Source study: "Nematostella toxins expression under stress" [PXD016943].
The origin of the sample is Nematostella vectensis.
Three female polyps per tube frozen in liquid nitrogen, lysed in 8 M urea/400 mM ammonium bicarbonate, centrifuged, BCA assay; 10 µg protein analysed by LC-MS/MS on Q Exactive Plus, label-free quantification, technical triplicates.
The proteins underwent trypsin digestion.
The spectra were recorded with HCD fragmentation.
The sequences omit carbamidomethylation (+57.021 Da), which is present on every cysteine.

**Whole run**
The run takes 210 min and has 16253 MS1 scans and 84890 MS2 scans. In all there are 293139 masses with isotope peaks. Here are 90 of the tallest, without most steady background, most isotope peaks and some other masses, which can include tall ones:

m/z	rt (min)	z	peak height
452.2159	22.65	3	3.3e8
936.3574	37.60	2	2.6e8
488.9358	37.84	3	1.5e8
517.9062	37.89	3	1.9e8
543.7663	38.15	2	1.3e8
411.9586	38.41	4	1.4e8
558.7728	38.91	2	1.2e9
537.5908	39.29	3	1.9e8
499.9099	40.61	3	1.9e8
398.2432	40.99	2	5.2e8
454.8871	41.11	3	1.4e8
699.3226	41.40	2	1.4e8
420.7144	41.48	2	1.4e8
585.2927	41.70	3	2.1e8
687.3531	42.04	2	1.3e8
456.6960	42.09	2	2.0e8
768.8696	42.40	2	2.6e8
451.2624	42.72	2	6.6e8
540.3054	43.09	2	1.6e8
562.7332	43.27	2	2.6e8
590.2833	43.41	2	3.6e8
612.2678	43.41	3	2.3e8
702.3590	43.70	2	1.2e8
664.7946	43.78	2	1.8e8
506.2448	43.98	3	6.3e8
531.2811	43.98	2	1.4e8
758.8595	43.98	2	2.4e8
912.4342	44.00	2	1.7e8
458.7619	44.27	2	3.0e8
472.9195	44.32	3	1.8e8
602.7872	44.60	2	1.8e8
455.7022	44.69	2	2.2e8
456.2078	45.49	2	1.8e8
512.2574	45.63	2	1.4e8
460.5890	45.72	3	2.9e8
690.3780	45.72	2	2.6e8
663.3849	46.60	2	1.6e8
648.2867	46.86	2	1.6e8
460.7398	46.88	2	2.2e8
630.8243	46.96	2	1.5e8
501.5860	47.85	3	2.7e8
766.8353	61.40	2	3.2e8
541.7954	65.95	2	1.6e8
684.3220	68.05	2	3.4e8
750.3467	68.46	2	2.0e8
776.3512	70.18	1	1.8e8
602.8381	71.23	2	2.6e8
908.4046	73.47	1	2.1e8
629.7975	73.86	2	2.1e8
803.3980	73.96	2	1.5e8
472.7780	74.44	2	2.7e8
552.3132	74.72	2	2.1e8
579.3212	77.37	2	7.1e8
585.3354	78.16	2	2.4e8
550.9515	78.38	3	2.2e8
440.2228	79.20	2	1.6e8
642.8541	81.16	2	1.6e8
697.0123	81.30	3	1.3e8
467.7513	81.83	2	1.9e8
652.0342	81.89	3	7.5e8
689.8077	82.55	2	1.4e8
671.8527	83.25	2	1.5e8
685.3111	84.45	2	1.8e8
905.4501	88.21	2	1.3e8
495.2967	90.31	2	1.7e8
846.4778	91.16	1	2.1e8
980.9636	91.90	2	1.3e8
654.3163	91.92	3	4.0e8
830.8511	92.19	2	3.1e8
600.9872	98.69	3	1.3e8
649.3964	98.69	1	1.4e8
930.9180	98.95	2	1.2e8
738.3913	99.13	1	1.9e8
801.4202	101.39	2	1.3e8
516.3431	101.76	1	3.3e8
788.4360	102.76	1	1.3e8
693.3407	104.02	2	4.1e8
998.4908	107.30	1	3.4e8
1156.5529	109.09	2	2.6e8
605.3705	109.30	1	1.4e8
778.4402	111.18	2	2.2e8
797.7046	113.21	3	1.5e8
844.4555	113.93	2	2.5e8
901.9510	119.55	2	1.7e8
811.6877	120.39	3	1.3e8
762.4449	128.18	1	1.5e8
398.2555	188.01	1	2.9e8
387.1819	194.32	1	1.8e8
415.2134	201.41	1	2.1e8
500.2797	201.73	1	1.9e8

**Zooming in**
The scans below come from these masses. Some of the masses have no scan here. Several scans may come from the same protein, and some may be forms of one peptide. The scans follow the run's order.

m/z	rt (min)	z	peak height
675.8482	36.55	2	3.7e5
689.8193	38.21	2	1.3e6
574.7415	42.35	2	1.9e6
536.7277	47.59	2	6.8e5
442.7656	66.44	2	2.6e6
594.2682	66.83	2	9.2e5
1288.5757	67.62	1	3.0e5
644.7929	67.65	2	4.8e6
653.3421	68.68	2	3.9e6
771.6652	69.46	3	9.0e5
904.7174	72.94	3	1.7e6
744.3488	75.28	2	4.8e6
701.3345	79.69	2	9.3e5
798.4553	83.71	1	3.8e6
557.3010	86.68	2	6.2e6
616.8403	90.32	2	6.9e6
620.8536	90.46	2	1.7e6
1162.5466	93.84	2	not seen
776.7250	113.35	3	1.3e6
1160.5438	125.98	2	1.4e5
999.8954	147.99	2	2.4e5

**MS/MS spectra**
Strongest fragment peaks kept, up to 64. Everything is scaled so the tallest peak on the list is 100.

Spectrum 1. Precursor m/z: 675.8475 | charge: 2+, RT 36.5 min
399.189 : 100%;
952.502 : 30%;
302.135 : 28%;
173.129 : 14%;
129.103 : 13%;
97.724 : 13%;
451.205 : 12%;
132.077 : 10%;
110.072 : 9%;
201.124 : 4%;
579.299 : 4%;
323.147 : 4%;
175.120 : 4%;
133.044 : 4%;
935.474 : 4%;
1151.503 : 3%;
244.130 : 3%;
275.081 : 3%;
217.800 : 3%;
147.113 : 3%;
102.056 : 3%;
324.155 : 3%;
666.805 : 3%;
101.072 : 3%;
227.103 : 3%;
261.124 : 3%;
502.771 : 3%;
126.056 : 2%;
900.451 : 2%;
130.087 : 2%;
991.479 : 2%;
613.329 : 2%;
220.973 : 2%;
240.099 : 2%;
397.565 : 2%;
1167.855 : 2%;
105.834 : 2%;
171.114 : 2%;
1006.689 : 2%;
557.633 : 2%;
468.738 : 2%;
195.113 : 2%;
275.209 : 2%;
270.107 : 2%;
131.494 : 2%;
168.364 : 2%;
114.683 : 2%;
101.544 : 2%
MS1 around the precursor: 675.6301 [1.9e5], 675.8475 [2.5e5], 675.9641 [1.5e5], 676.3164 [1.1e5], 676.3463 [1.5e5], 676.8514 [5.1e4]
ID: not identified

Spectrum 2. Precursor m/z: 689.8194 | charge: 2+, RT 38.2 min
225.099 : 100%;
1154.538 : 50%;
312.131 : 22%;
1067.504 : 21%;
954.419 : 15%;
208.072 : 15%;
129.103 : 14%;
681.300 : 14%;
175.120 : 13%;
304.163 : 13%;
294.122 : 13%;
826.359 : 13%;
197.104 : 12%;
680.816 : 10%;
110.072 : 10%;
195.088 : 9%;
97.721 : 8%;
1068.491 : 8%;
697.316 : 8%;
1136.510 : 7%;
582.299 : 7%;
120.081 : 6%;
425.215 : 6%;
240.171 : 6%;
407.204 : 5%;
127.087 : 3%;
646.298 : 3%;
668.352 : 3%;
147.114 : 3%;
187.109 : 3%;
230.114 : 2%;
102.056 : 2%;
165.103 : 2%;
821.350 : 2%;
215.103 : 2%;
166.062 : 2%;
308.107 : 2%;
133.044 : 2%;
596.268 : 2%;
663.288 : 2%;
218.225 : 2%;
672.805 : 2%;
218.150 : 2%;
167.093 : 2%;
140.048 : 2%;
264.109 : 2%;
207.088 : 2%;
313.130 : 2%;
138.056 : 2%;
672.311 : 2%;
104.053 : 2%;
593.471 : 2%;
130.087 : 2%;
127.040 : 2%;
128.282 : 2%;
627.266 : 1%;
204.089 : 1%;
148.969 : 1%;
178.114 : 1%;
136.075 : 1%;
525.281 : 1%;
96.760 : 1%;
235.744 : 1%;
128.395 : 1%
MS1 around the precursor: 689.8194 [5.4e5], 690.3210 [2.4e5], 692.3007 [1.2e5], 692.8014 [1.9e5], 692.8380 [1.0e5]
ID: SHSLQETYEER
Conf.: 99%
Peak annotations:
102.056 Imm-E
110.072 Imm-H
136.075 Imm-Y
175.120 y1
197.104 a2
207.088 b2-H2O
225.099 b2
294.122 b3-H2O
304.163 y2
312.131 b3
407.204 b4-H2O
425.215 b4
596.268 y4
646.298 y10 2+
680.816 parent-H2O 2+
681.300 parent-NH3 2+
697.316 y5
826.359 y6
954.419 y7
1067.504 y8
1154.538 y9

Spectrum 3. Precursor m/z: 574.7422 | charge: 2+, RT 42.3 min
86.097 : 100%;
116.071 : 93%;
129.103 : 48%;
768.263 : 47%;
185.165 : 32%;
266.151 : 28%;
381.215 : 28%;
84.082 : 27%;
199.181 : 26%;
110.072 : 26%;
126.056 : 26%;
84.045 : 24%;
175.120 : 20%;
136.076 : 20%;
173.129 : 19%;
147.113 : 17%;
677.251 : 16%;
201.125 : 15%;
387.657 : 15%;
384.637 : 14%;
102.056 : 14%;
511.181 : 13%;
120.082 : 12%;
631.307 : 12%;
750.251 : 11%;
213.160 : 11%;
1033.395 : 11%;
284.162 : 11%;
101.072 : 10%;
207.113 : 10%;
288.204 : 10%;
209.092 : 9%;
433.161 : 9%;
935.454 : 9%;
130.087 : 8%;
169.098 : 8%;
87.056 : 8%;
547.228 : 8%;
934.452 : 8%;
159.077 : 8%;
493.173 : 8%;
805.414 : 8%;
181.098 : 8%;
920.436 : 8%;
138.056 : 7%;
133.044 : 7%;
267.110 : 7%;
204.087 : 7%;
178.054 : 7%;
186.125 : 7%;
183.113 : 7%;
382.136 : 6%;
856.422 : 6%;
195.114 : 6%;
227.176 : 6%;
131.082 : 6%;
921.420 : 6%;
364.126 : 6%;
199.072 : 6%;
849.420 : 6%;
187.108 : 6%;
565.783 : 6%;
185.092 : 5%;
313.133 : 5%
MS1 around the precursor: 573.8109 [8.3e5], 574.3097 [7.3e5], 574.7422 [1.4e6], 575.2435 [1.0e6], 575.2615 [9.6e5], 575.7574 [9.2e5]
ID: EHDEPCPPAP
Conf.: 99%
Peak annotations:
84.045 Imm-E-H2O
102.056 a1
110.072 Imm-H
116.071 y1
133.044 Imm-C(cam)
169.098 y2-H2O
187.108 y2
266.151 y3-H2O
267.110 b2
284.162 y3
364.126 b3-H2O
381.215 y4
382.136 b3
384.637 b6 2+
433.161 b7 2+
493.173 b4-H2O
511.181 b4
750.251 b6-H2O
768.263 b6
1033.395 b9

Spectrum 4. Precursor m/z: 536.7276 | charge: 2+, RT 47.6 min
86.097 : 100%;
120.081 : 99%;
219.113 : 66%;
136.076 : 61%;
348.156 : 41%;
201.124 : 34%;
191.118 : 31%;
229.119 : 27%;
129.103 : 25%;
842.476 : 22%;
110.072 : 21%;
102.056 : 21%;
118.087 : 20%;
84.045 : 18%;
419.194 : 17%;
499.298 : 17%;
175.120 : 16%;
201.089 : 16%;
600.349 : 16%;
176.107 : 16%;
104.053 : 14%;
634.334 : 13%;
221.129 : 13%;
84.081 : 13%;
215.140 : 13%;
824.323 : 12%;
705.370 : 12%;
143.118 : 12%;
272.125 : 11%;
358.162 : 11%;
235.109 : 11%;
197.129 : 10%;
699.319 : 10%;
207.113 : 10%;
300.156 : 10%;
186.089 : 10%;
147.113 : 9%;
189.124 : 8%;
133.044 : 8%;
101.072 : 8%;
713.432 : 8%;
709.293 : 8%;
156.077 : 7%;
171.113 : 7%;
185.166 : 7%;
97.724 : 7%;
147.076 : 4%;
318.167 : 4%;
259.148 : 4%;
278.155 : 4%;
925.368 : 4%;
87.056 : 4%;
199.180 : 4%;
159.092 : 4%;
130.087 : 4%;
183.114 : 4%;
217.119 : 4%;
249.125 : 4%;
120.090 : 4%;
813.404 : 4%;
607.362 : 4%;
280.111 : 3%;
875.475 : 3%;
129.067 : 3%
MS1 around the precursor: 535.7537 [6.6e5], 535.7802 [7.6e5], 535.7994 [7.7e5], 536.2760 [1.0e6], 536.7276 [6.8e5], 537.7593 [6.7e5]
ID: FTDTCWDK
Conf.: 98%
Peak annotations:
84.081 Imm-K-NH3
120.081 Imm-F
129.103 y1-H2O
130.087 y1-NH3
133.044 Imm-C(cam)
147.113 y1
159.092 Imm-W
221.129 a2
249.125 b2
709.293 y5
824.323 y6
925.368 y7

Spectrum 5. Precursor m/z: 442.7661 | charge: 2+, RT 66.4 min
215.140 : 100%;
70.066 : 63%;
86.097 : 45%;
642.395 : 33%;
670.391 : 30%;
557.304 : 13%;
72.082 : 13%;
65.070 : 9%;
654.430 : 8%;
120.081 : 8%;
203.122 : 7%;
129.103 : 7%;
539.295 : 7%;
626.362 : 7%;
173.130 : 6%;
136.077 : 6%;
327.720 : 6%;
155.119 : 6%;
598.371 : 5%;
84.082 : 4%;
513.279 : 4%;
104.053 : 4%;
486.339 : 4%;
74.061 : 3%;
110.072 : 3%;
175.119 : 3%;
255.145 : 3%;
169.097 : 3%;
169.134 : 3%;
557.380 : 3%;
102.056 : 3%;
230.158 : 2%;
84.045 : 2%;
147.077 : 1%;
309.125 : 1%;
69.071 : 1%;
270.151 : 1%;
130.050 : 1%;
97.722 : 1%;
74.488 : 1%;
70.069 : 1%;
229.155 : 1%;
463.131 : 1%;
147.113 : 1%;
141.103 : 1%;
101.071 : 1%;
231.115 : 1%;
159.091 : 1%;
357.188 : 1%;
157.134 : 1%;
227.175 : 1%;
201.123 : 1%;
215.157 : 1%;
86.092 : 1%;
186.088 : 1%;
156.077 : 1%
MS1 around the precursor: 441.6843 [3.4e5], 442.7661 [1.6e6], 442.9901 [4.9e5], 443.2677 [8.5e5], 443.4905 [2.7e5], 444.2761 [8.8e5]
ID: unknown

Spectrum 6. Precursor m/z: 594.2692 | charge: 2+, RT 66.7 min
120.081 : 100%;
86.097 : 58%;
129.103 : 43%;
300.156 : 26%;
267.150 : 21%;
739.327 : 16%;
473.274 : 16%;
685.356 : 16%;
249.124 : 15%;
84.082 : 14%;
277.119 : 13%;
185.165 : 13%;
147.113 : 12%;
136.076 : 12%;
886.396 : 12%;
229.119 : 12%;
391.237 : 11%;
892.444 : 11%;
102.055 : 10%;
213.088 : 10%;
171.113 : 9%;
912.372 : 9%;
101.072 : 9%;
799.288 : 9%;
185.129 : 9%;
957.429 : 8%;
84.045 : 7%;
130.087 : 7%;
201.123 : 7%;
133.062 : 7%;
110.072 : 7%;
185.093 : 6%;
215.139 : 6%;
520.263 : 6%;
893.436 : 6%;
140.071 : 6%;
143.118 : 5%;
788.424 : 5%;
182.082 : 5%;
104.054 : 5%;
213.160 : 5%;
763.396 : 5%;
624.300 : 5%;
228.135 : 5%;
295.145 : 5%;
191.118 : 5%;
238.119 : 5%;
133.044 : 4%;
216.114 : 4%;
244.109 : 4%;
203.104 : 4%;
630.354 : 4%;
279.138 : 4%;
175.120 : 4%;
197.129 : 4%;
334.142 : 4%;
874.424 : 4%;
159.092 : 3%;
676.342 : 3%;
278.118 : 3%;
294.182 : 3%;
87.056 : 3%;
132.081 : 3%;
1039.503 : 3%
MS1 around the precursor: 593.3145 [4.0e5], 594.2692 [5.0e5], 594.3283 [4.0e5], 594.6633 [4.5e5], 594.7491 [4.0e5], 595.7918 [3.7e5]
ID: ETAFDENSFK
Conf.: 95%
Peak annotations:
84.045 Imm-E-H2O
84.082 Imm-K-NH3
87.056 Imm-N
102.055 a1
120.081 Imm-F
129.103 y1-H2O
130.087 y1-NH3
147.113 y1
203.104 a2
213.088 b2-H2O
294.182 y2
334.142 int(AFD)
624.300 y5
739.327 y6
886.396 y7
957.429 y8

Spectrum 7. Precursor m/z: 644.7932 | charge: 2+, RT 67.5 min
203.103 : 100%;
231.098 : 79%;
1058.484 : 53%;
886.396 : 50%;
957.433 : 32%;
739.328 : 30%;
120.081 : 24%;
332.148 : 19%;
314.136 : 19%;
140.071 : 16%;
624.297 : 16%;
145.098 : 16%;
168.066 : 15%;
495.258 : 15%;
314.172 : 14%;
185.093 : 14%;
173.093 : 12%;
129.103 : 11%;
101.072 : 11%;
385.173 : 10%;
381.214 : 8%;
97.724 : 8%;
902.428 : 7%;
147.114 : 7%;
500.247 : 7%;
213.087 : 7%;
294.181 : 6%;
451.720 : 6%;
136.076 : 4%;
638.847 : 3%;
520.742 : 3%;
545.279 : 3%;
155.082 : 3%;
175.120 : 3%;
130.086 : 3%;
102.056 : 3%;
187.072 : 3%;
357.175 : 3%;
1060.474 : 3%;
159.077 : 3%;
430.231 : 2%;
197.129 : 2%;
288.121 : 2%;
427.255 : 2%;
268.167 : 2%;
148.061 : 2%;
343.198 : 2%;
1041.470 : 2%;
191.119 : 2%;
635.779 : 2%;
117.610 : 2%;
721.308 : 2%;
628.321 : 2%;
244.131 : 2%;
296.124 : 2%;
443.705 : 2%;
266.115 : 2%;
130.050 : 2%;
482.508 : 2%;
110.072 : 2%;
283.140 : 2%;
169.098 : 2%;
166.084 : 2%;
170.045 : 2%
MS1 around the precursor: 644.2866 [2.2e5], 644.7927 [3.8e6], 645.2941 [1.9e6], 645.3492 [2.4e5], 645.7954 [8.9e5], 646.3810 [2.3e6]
Relative to scan 6, this peptide measures about 101.05 Da heavier. Shared peaks include scan 6's y1, y2, y5, y6, y7 and y8.
ID: TETAFDENSFK
Conf.: 99%
Peak annotations:
102.056 Imm-E
120.081 Imm-F
129.103 y1-H2O
130.086 y1-NH3
145.098 int(TA-CO)
147.114 y1
155.082 int(TA-H2O)
173.093 int(TA)
203.103 a2
213.087 b2-H2O
231.098 b2
294.181 y2
314.136 b3-H2O
332.148 b3
381.214 y3
385.173 b4-H2O
443.705 y7 2+
495.258 y4
520.742 y9-H2O 2+
624.297 y5
635.779 parent-H2O 2+
739.328 y6
886.396 y7
957.433 y8
1058.484 y9

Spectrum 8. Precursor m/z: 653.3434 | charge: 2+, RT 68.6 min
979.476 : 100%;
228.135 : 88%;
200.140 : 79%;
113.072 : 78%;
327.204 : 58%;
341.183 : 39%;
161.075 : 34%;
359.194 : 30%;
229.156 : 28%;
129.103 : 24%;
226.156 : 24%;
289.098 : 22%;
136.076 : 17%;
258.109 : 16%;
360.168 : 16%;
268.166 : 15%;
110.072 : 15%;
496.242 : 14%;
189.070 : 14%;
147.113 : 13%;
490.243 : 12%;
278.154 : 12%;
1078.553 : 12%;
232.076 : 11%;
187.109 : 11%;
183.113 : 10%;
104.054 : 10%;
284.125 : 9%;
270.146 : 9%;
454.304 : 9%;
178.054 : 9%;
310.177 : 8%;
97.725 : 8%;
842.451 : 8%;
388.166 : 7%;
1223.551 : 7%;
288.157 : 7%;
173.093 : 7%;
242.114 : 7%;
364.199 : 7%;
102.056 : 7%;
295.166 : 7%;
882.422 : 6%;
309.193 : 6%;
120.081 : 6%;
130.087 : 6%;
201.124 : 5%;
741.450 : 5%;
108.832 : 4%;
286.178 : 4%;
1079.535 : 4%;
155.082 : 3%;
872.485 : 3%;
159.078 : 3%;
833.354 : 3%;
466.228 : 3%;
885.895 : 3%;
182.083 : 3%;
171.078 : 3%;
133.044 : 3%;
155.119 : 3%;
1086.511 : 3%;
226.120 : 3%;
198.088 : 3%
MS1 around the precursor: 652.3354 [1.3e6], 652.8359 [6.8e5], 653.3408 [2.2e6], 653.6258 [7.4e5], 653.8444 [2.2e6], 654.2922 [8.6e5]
ID: NLVPGETVYGEK
Conf.: 90%
Peak annotations:
102.056 Imm-E
129.103 y1-H2O
130.087 y1-NH3
136.076 Imm-Y
147.113 y1
155.082 int(PG)
183.113 int(TV-H2O)
200.140 a2
201.124 int(TV)
228.135 b2
284.125 int(PGE)
309.193 b3-H2O
310.177 b3-NH3
327.204 b3
490.243 y9 2+
496.242 y4
882.422 y8
979.476 y9
1078.553 y10

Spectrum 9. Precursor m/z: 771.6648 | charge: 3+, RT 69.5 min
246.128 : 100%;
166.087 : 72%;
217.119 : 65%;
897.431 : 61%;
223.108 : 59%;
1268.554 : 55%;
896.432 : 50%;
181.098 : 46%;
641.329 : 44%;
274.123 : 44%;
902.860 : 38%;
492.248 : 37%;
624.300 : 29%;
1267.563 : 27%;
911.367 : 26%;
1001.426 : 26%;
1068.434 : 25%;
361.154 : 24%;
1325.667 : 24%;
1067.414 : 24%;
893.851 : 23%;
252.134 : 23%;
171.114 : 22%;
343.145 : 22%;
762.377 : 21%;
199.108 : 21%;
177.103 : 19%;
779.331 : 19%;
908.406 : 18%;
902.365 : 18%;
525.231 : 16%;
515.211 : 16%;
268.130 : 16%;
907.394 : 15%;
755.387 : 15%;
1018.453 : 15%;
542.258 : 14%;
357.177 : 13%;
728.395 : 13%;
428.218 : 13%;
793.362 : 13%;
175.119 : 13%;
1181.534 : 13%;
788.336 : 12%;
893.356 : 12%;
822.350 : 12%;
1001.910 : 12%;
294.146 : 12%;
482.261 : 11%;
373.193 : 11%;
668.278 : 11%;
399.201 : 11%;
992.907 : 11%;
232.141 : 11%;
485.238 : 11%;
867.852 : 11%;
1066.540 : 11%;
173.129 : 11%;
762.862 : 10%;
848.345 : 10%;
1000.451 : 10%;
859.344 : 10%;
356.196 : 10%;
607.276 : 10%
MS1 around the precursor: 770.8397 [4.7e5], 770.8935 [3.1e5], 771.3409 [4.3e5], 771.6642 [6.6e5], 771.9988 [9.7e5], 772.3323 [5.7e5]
ID: QQDHICVHPEQSDCSPTAGF
Conf.: 90%
Peak annotations:
166.087 y1
223.108 y2
294.146 y3
357.177 int(SPTA)
373.193 int(ICV)
492.248 y5
779.331 b13-NH3 2+
859.344 b14-NH3 2+
867.852 b14 2+
902.365 b15-H2O 2+
902.860 b15-NH3 2+
911.367 b15 2+
1000.451 b8-H2O
1001.426 b8-NH3
1001.910 b17-NH3 2+
1018.453 b8

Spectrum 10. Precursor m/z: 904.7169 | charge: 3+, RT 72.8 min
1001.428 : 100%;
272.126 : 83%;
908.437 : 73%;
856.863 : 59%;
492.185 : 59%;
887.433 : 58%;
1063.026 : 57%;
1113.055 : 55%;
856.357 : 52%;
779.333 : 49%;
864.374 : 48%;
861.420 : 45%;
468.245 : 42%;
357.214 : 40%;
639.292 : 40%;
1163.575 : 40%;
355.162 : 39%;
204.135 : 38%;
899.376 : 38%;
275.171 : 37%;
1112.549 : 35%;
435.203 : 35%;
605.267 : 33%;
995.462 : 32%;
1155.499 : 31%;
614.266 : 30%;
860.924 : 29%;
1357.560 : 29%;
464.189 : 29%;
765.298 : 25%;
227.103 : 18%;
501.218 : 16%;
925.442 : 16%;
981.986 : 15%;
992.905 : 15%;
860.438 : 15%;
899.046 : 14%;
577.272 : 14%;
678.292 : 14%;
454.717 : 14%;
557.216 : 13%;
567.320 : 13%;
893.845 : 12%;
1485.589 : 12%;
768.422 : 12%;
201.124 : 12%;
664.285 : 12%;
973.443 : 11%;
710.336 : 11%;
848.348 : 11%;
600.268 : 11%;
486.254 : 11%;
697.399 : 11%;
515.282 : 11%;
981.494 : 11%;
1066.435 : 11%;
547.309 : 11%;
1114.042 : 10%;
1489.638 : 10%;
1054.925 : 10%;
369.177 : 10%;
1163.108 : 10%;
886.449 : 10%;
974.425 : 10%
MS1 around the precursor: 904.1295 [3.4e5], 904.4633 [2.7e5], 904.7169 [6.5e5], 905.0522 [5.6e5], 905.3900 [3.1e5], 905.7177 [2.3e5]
ID: (-17.03)-QQDHICVHPEQSDCSPTAGFCAGK
Conf.: 99%
Peak annotations:
204.135 y2
227.103 int(PE)
275.171 y3
355.162 int(PEQ)
435.203 y4
454.717 y9 2+
464.189 a4
492.185 b4
501.218 b8 2+
577.272 a5
605.267 b5
614.266 b10 2+
639.292 y6
678.292 b11 2+
710.336 y7
765.298 b6
779.333 b13 2+
856.357 y16 2+
856.863 y16 2+ 13C
864.374 b7
893.845 b15-H2O 2+
899.046 parent-NH3 3+
899.376 parent-NH3 3+ 13C
908.437 y9
974.425 y18 2+
992.905 b17-H2O 2+
995.462 y10
1001.428 b8
1155.499 y11
1357.560 y13
1485.589 y14

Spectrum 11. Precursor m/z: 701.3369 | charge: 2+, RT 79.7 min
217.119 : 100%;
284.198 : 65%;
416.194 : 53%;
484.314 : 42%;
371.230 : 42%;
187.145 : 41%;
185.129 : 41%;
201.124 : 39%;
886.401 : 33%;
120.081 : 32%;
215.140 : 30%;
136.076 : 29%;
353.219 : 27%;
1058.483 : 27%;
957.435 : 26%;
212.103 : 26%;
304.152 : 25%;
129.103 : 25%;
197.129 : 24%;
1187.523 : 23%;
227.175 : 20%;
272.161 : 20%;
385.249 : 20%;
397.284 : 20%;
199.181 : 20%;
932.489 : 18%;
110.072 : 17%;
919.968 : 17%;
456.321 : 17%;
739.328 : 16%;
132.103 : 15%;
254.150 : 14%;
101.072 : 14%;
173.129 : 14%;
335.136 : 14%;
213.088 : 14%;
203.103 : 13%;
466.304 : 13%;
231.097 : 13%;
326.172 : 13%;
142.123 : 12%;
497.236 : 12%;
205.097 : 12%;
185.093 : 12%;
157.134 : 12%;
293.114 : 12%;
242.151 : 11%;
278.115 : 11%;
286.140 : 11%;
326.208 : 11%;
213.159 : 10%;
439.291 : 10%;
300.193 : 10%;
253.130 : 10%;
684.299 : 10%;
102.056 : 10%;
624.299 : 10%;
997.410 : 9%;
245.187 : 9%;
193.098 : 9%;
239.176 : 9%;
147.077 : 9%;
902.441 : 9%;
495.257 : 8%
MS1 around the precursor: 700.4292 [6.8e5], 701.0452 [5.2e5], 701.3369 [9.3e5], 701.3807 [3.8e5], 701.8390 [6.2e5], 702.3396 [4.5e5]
Relative to scan 7, the neutral mass is about 113.09 Da heavier. Recurring here: scan 7's y4, y5, y6, y7, y8 and y9.
ID: LTETAFDENSFK
Conf.: 99%
Peak annotations:
102.056 Imm-E
120.081 Imm-F
129.103 y1-H2O
187.145 a2
197.129 b2-H2O
215.140 b2
326.172 b3-H2O
495.257 y4
624.299 y5
739.328 y6
886.401 y7
957.435 y8
1058.483 y9
1187.523 y10

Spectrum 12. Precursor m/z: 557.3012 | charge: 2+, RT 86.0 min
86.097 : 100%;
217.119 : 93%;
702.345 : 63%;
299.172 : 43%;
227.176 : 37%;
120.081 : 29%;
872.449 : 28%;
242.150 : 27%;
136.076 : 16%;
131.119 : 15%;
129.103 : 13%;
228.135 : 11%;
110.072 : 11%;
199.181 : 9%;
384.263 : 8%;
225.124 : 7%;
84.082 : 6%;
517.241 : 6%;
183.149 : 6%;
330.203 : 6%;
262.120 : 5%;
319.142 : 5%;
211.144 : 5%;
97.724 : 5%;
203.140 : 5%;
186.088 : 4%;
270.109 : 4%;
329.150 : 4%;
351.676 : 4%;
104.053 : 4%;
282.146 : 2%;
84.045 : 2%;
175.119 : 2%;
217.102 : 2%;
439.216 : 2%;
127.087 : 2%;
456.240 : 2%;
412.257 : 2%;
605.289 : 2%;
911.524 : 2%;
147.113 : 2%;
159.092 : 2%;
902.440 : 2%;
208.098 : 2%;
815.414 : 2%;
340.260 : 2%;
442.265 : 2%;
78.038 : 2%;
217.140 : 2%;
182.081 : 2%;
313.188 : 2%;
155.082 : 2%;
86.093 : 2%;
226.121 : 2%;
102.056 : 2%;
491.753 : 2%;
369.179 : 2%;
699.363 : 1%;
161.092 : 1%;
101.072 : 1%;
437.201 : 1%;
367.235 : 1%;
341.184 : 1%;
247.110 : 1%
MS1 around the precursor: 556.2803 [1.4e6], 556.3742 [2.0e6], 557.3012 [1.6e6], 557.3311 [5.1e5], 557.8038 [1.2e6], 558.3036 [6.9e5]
ID: LQGLPAMRPM
Conf.: 95%
Peak annotations:
84.045 Imm-Q-NH3
86.097 Imm-L/I
101.072 Imm-Q
104.053 Imm-M
183.149 int(LP-CO)
186.088 int(QG)
211.144 int(LP)
225.124 b2-NH3
242.150 b2
247.110 y2
282.146 b3-NH3
299.172 b3
351.676 y6 2+
384.263 a4
412.257 b4
456.240 int(PAMR)
605.289 y5
702.345 y6
872.449 y8

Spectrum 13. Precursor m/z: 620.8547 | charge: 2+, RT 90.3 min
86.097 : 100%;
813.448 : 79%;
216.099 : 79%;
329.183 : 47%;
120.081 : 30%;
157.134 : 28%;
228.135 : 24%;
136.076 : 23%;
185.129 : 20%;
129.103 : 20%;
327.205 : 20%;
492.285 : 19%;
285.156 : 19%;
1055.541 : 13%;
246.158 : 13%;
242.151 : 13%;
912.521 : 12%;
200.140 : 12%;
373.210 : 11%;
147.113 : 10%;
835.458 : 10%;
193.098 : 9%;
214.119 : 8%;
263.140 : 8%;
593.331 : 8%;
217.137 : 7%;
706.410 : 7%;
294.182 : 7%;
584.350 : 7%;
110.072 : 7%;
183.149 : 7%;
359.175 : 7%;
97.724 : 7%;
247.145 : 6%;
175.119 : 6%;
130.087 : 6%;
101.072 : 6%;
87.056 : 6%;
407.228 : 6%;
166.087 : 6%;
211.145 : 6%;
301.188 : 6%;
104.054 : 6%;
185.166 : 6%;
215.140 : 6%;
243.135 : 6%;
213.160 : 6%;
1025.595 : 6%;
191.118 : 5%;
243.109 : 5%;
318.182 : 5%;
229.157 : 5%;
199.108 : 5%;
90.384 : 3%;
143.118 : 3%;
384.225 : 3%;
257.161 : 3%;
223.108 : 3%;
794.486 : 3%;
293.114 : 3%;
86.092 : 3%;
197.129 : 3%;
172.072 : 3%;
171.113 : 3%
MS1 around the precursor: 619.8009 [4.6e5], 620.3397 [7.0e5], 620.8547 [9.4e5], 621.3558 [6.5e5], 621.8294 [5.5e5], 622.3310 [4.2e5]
ID: TNIVPIIEDAR
Conf.: 98%
Peak annotations:
86.097 Imm-L/I
87.056 Imm-N
175.119 y1
183.149 int(PI-CO)
185.166 int(IV-CO)
197.129 int(VP)
200.140 int(NI-CO)
211.145 int(PI)
213.160 int(IV)
215.140 int(IE-CO)
216.099 b2
228.135 int(NI)
243.135 int(IE)
246.158 y2
301.188 a3
327.205 int(NIV)
329.183 b3
407.228 y7 2+
813.448 y7
912.521 y8
1025.595 y9

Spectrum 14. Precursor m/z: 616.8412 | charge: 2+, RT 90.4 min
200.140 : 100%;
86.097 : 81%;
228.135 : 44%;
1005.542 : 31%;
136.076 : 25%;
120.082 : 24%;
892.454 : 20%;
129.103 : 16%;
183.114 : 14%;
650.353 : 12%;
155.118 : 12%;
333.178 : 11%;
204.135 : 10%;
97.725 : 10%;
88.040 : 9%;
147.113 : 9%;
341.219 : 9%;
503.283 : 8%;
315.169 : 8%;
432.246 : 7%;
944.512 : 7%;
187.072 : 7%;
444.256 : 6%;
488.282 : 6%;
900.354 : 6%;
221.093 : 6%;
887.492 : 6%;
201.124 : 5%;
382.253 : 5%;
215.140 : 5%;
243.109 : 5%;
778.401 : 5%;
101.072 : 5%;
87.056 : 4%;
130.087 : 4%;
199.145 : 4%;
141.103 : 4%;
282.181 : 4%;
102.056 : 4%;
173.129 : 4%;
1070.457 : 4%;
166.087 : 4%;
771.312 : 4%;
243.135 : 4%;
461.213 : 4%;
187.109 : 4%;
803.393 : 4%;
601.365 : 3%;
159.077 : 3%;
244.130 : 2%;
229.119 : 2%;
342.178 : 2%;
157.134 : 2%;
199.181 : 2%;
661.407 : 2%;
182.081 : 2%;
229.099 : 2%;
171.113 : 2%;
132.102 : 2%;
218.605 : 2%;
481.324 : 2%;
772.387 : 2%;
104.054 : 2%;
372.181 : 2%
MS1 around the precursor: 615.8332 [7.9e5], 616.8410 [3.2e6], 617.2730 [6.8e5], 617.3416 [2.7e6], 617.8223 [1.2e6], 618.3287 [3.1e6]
ID: NILNQFAVEGK
Conf.: 99%
Peak annotations:
86.097 Imm-L/I
87.056 a1
101.072 Imm-Q
102.056 Imm-E
120.082 Imm-F
129.103 y1-H2O
130.087 y1-NH3
147.113 y1
159.077 int(EG-CO)
171.113 int(AV)
187.072 int(EG)
187.109 y2-NH3
200.140 a2
201.124 int(VE-CO)
204.135 y2
228.135 b2
229.119 int(VE)
243.109 int(NQ)
315.169 y3-H2O
333.178 y3
341.219 b3
432.246 y4
461.213 int(NQFA)
503.283 y5
650.353 y6
892.454 y8
1005.542 y9

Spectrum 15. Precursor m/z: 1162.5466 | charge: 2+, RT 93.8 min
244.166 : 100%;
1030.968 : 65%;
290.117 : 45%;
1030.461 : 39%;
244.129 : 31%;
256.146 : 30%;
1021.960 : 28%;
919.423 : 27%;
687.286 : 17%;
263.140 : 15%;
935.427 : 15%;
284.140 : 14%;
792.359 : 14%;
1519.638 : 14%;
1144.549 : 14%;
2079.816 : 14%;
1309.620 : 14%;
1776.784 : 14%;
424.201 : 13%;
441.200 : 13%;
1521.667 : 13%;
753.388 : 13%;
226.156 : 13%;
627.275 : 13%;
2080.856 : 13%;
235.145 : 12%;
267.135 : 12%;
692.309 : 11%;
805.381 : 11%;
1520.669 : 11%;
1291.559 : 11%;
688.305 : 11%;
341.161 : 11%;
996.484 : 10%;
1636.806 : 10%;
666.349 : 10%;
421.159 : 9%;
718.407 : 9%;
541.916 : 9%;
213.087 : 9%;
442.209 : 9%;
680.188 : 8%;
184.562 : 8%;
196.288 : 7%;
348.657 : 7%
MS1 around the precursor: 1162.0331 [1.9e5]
ID: VYPWGTVEVENENHCDFVK isolated at M+2
Conf.: 85%
Peak annotations:
235.145 a2
263.140 b2
341.161 int(PWG)
442.209 int(PWGT)
687.286 y11-NH3 2+
805.381 y6
919.423 y7
1021.960 y17-NH3 2+
1030.461 y17 2+
1030.968 y17 2+ 13C
1291.559 y10
1519.638 y12
1776.784 y15

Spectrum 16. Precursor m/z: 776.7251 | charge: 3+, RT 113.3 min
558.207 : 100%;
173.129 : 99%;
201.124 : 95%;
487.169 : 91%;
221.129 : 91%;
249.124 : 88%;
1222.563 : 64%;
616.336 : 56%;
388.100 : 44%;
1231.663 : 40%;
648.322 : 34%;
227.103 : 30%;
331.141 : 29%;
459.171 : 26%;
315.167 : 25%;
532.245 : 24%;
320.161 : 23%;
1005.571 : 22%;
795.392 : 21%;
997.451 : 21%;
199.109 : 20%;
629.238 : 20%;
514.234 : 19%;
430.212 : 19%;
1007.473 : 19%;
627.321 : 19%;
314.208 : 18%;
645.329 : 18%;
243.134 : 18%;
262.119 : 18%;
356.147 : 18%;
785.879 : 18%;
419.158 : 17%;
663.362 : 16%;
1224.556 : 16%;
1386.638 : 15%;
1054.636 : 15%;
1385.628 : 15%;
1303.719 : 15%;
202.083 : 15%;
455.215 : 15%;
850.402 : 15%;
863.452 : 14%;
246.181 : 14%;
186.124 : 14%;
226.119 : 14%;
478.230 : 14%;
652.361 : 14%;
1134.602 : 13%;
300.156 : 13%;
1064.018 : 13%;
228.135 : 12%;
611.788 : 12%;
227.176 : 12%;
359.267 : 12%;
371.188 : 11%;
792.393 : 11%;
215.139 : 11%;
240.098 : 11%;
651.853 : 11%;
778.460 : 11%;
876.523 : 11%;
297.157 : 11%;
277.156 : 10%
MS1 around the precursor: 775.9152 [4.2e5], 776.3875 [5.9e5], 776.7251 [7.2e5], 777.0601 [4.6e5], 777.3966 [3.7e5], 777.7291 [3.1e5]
ID: SLISNLEGKYPQSDFPCLMK isolated at M+1
Conf.: 90%
Peak annotations:
173.129 a2
201.124 b2
297.157 int(ISN-H2O)
300.156 int(LEG)
314.208 b3
315.167 int(ISN)
478.230 int(EGKY)
611.788 y10 2+
648.322 y5
785.879 y13 2+
795.392 y6
850.402 y14 2+
997.451 y8
1007.473 y17 2+
1064.018 y18 2+
1222.563 y10
1385.628 y11
1386.638 y11 13C

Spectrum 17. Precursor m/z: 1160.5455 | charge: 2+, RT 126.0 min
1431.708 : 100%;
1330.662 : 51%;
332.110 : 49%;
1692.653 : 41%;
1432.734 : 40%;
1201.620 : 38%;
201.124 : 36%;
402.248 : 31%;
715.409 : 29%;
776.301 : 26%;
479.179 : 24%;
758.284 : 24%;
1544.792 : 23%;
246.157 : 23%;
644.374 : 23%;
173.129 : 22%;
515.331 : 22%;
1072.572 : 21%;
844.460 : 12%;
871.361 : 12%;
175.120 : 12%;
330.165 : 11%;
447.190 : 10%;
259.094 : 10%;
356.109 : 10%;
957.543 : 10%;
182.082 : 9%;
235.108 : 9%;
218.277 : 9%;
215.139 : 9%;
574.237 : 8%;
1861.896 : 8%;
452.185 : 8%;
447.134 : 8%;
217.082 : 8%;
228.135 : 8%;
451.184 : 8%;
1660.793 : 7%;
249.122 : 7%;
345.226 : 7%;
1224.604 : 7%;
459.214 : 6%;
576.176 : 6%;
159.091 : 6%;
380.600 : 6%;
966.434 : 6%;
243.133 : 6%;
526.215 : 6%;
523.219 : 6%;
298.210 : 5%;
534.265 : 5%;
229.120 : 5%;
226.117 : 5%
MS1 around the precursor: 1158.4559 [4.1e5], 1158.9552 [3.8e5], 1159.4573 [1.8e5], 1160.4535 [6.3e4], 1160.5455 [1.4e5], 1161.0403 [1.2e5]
ID: SLEEDSDITEEDIEAELGVAR
Conf.: 99%
Peak annotations:
173.129 a2
175.120 y1
201.124 b2
215.139 int(IT)
228.135 int(GVA)
229.120 int(DI)
246.157 y2
259.094 int(EE)
330.165 b3
332.110 int(EDS)
345.226 y3
402.248 y4
459.214 b4
515.331 y5
574.237 b5
644.374 y6
715.409 y7
758.284 b7-H2O
776.301 b7
844.460 y8
871.361 b8-H2O
957.543 y9
1072.572 y10
1201.620 y11
1330.662 y12
1431.708 y13
1544.792 y14
1861.896 y17

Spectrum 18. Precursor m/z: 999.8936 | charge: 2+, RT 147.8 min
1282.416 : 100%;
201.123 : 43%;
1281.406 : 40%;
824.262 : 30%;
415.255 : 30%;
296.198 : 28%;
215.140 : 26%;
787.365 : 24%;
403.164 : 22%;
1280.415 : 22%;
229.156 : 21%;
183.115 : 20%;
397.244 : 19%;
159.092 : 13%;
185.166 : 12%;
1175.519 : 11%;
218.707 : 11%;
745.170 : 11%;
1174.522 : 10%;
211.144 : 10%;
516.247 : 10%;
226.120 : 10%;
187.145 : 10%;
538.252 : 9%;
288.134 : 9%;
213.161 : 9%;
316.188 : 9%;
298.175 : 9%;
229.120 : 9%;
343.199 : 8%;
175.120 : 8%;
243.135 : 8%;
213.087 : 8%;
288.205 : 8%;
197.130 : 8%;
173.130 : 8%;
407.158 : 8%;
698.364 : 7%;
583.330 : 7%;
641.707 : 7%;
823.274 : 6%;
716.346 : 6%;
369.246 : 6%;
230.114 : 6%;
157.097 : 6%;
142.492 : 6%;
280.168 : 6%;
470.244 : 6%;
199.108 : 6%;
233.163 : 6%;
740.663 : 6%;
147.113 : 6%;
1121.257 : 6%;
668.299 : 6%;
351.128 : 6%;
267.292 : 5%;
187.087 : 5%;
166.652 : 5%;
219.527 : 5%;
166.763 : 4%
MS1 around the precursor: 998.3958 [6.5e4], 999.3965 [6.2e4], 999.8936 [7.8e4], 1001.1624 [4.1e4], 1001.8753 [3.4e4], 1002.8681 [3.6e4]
ID: unknown

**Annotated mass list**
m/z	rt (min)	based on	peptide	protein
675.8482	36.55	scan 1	unassigned	-
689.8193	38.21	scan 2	SHSLQETYEER	Septin (A7SE59)
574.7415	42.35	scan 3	EHDEPCPPAP	Chitin-binding type-2 domain-containing protein (A7RL58)
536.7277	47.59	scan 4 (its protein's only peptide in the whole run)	FTDTCWDK	Mitochondrial import inner membrane translocase subunit (A7RVQ3) (rests on one peptide)
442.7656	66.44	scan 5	unassigned	-
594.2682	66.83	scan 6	ETAFDENSFK	Translocon-associated protein subunit beta (A7SSC3)
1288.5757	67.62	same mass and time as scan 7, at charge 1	TETAFDENSFK	Translocon-associated protein subunit beta (A7SSC3)
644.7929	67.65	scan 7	TETAFDENSFK	Translocon-associated protein subunit beta (A7SSC3)
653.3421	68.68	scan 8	NLVPGETVYGEK	rRNA 2'-O-methyltransferase fibrillarin (A7S8G2)
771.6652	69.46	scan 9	QQDHICVHPEQSDCSPTAGF	Chitin-binding type-2 domain-containing protein (A7RL58)
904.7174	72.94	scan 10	(-17.03)-QQDHICVHPEQSDCSPTAGFCAGK	Chitin-binding type-2 domain-containing protein (A7RL58)
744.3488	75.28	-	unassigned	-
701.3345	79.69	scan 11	LTETAFDENSFK	Translocon-associated protein subunit beta (A7SSC3)
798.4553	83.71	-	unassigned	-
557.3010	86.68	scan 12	LQGLPAMRPM	Large ribosomal subunit protein eL34 (A7SCX9)
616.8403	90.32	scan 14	NILNQFAVEGK	Translocon-associated protein subunit beta (A7SSC3)
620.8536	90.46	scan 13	TNIVPIIEDAR	rRNA 2'-O-methyltransferase fibrillarin (A7S8G2)
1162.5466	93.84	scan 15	VYPWGTVEVENENHCDFVK isolated at M+2	Septin (A7SE59)
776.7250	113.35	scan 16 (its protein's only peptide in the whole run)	SLISNLEGKYPQSDFPCLMK isolated at M+1	Signal recognition particle subunit SRP72 (A7RLD9) (rests on one peptide)
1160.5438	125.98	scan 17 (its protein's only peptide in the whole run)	SLEEDSDITEEDIEAELGVAR	Signal recognition particle subunit SRP72 (A7RLD9) (rests on one peptide)
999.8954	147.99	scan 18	unassigned	-

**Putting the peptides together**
- Scans 2 and 15: 2 peptides of Septin (NEMVEDRAFT_v1g169560, A7SE59). These scans cover residues 257-275 and 319-329 of its 368 residues.
- Scans 3, 9 and 10: 3 peptides of Chitin-binding type-2 domain-containing protein (NEMVEDRAFT_v1g198703, A7RL58). These scans cover residues 62-85 and 145-154 of its 154 residues.
- Scans 6, 7, 11 and 14: 4 peptides of Translocon-associated protein subunit beta (NEMVEDRAFT_v1g247094, A7SSC3). These scans cover residues 32-42 and 63-74 of its 187 residues.
- Scans 8 and 13: 2 peptides of rRNA 2'-O-methyltransferase fibrillarin (NEMVEDRAFT_v1g186929, A7S8G2). These scans cover residues 86-97 and 186-196 of its 298 residues.
- Scans 16 and 17: 2 peptides of Signal recognition particle subunit SRP72 (NEMVEDRAFT_v1g85930, A7RLD9). These scans cover residues 206-226 and 322-341 of its 651 residues.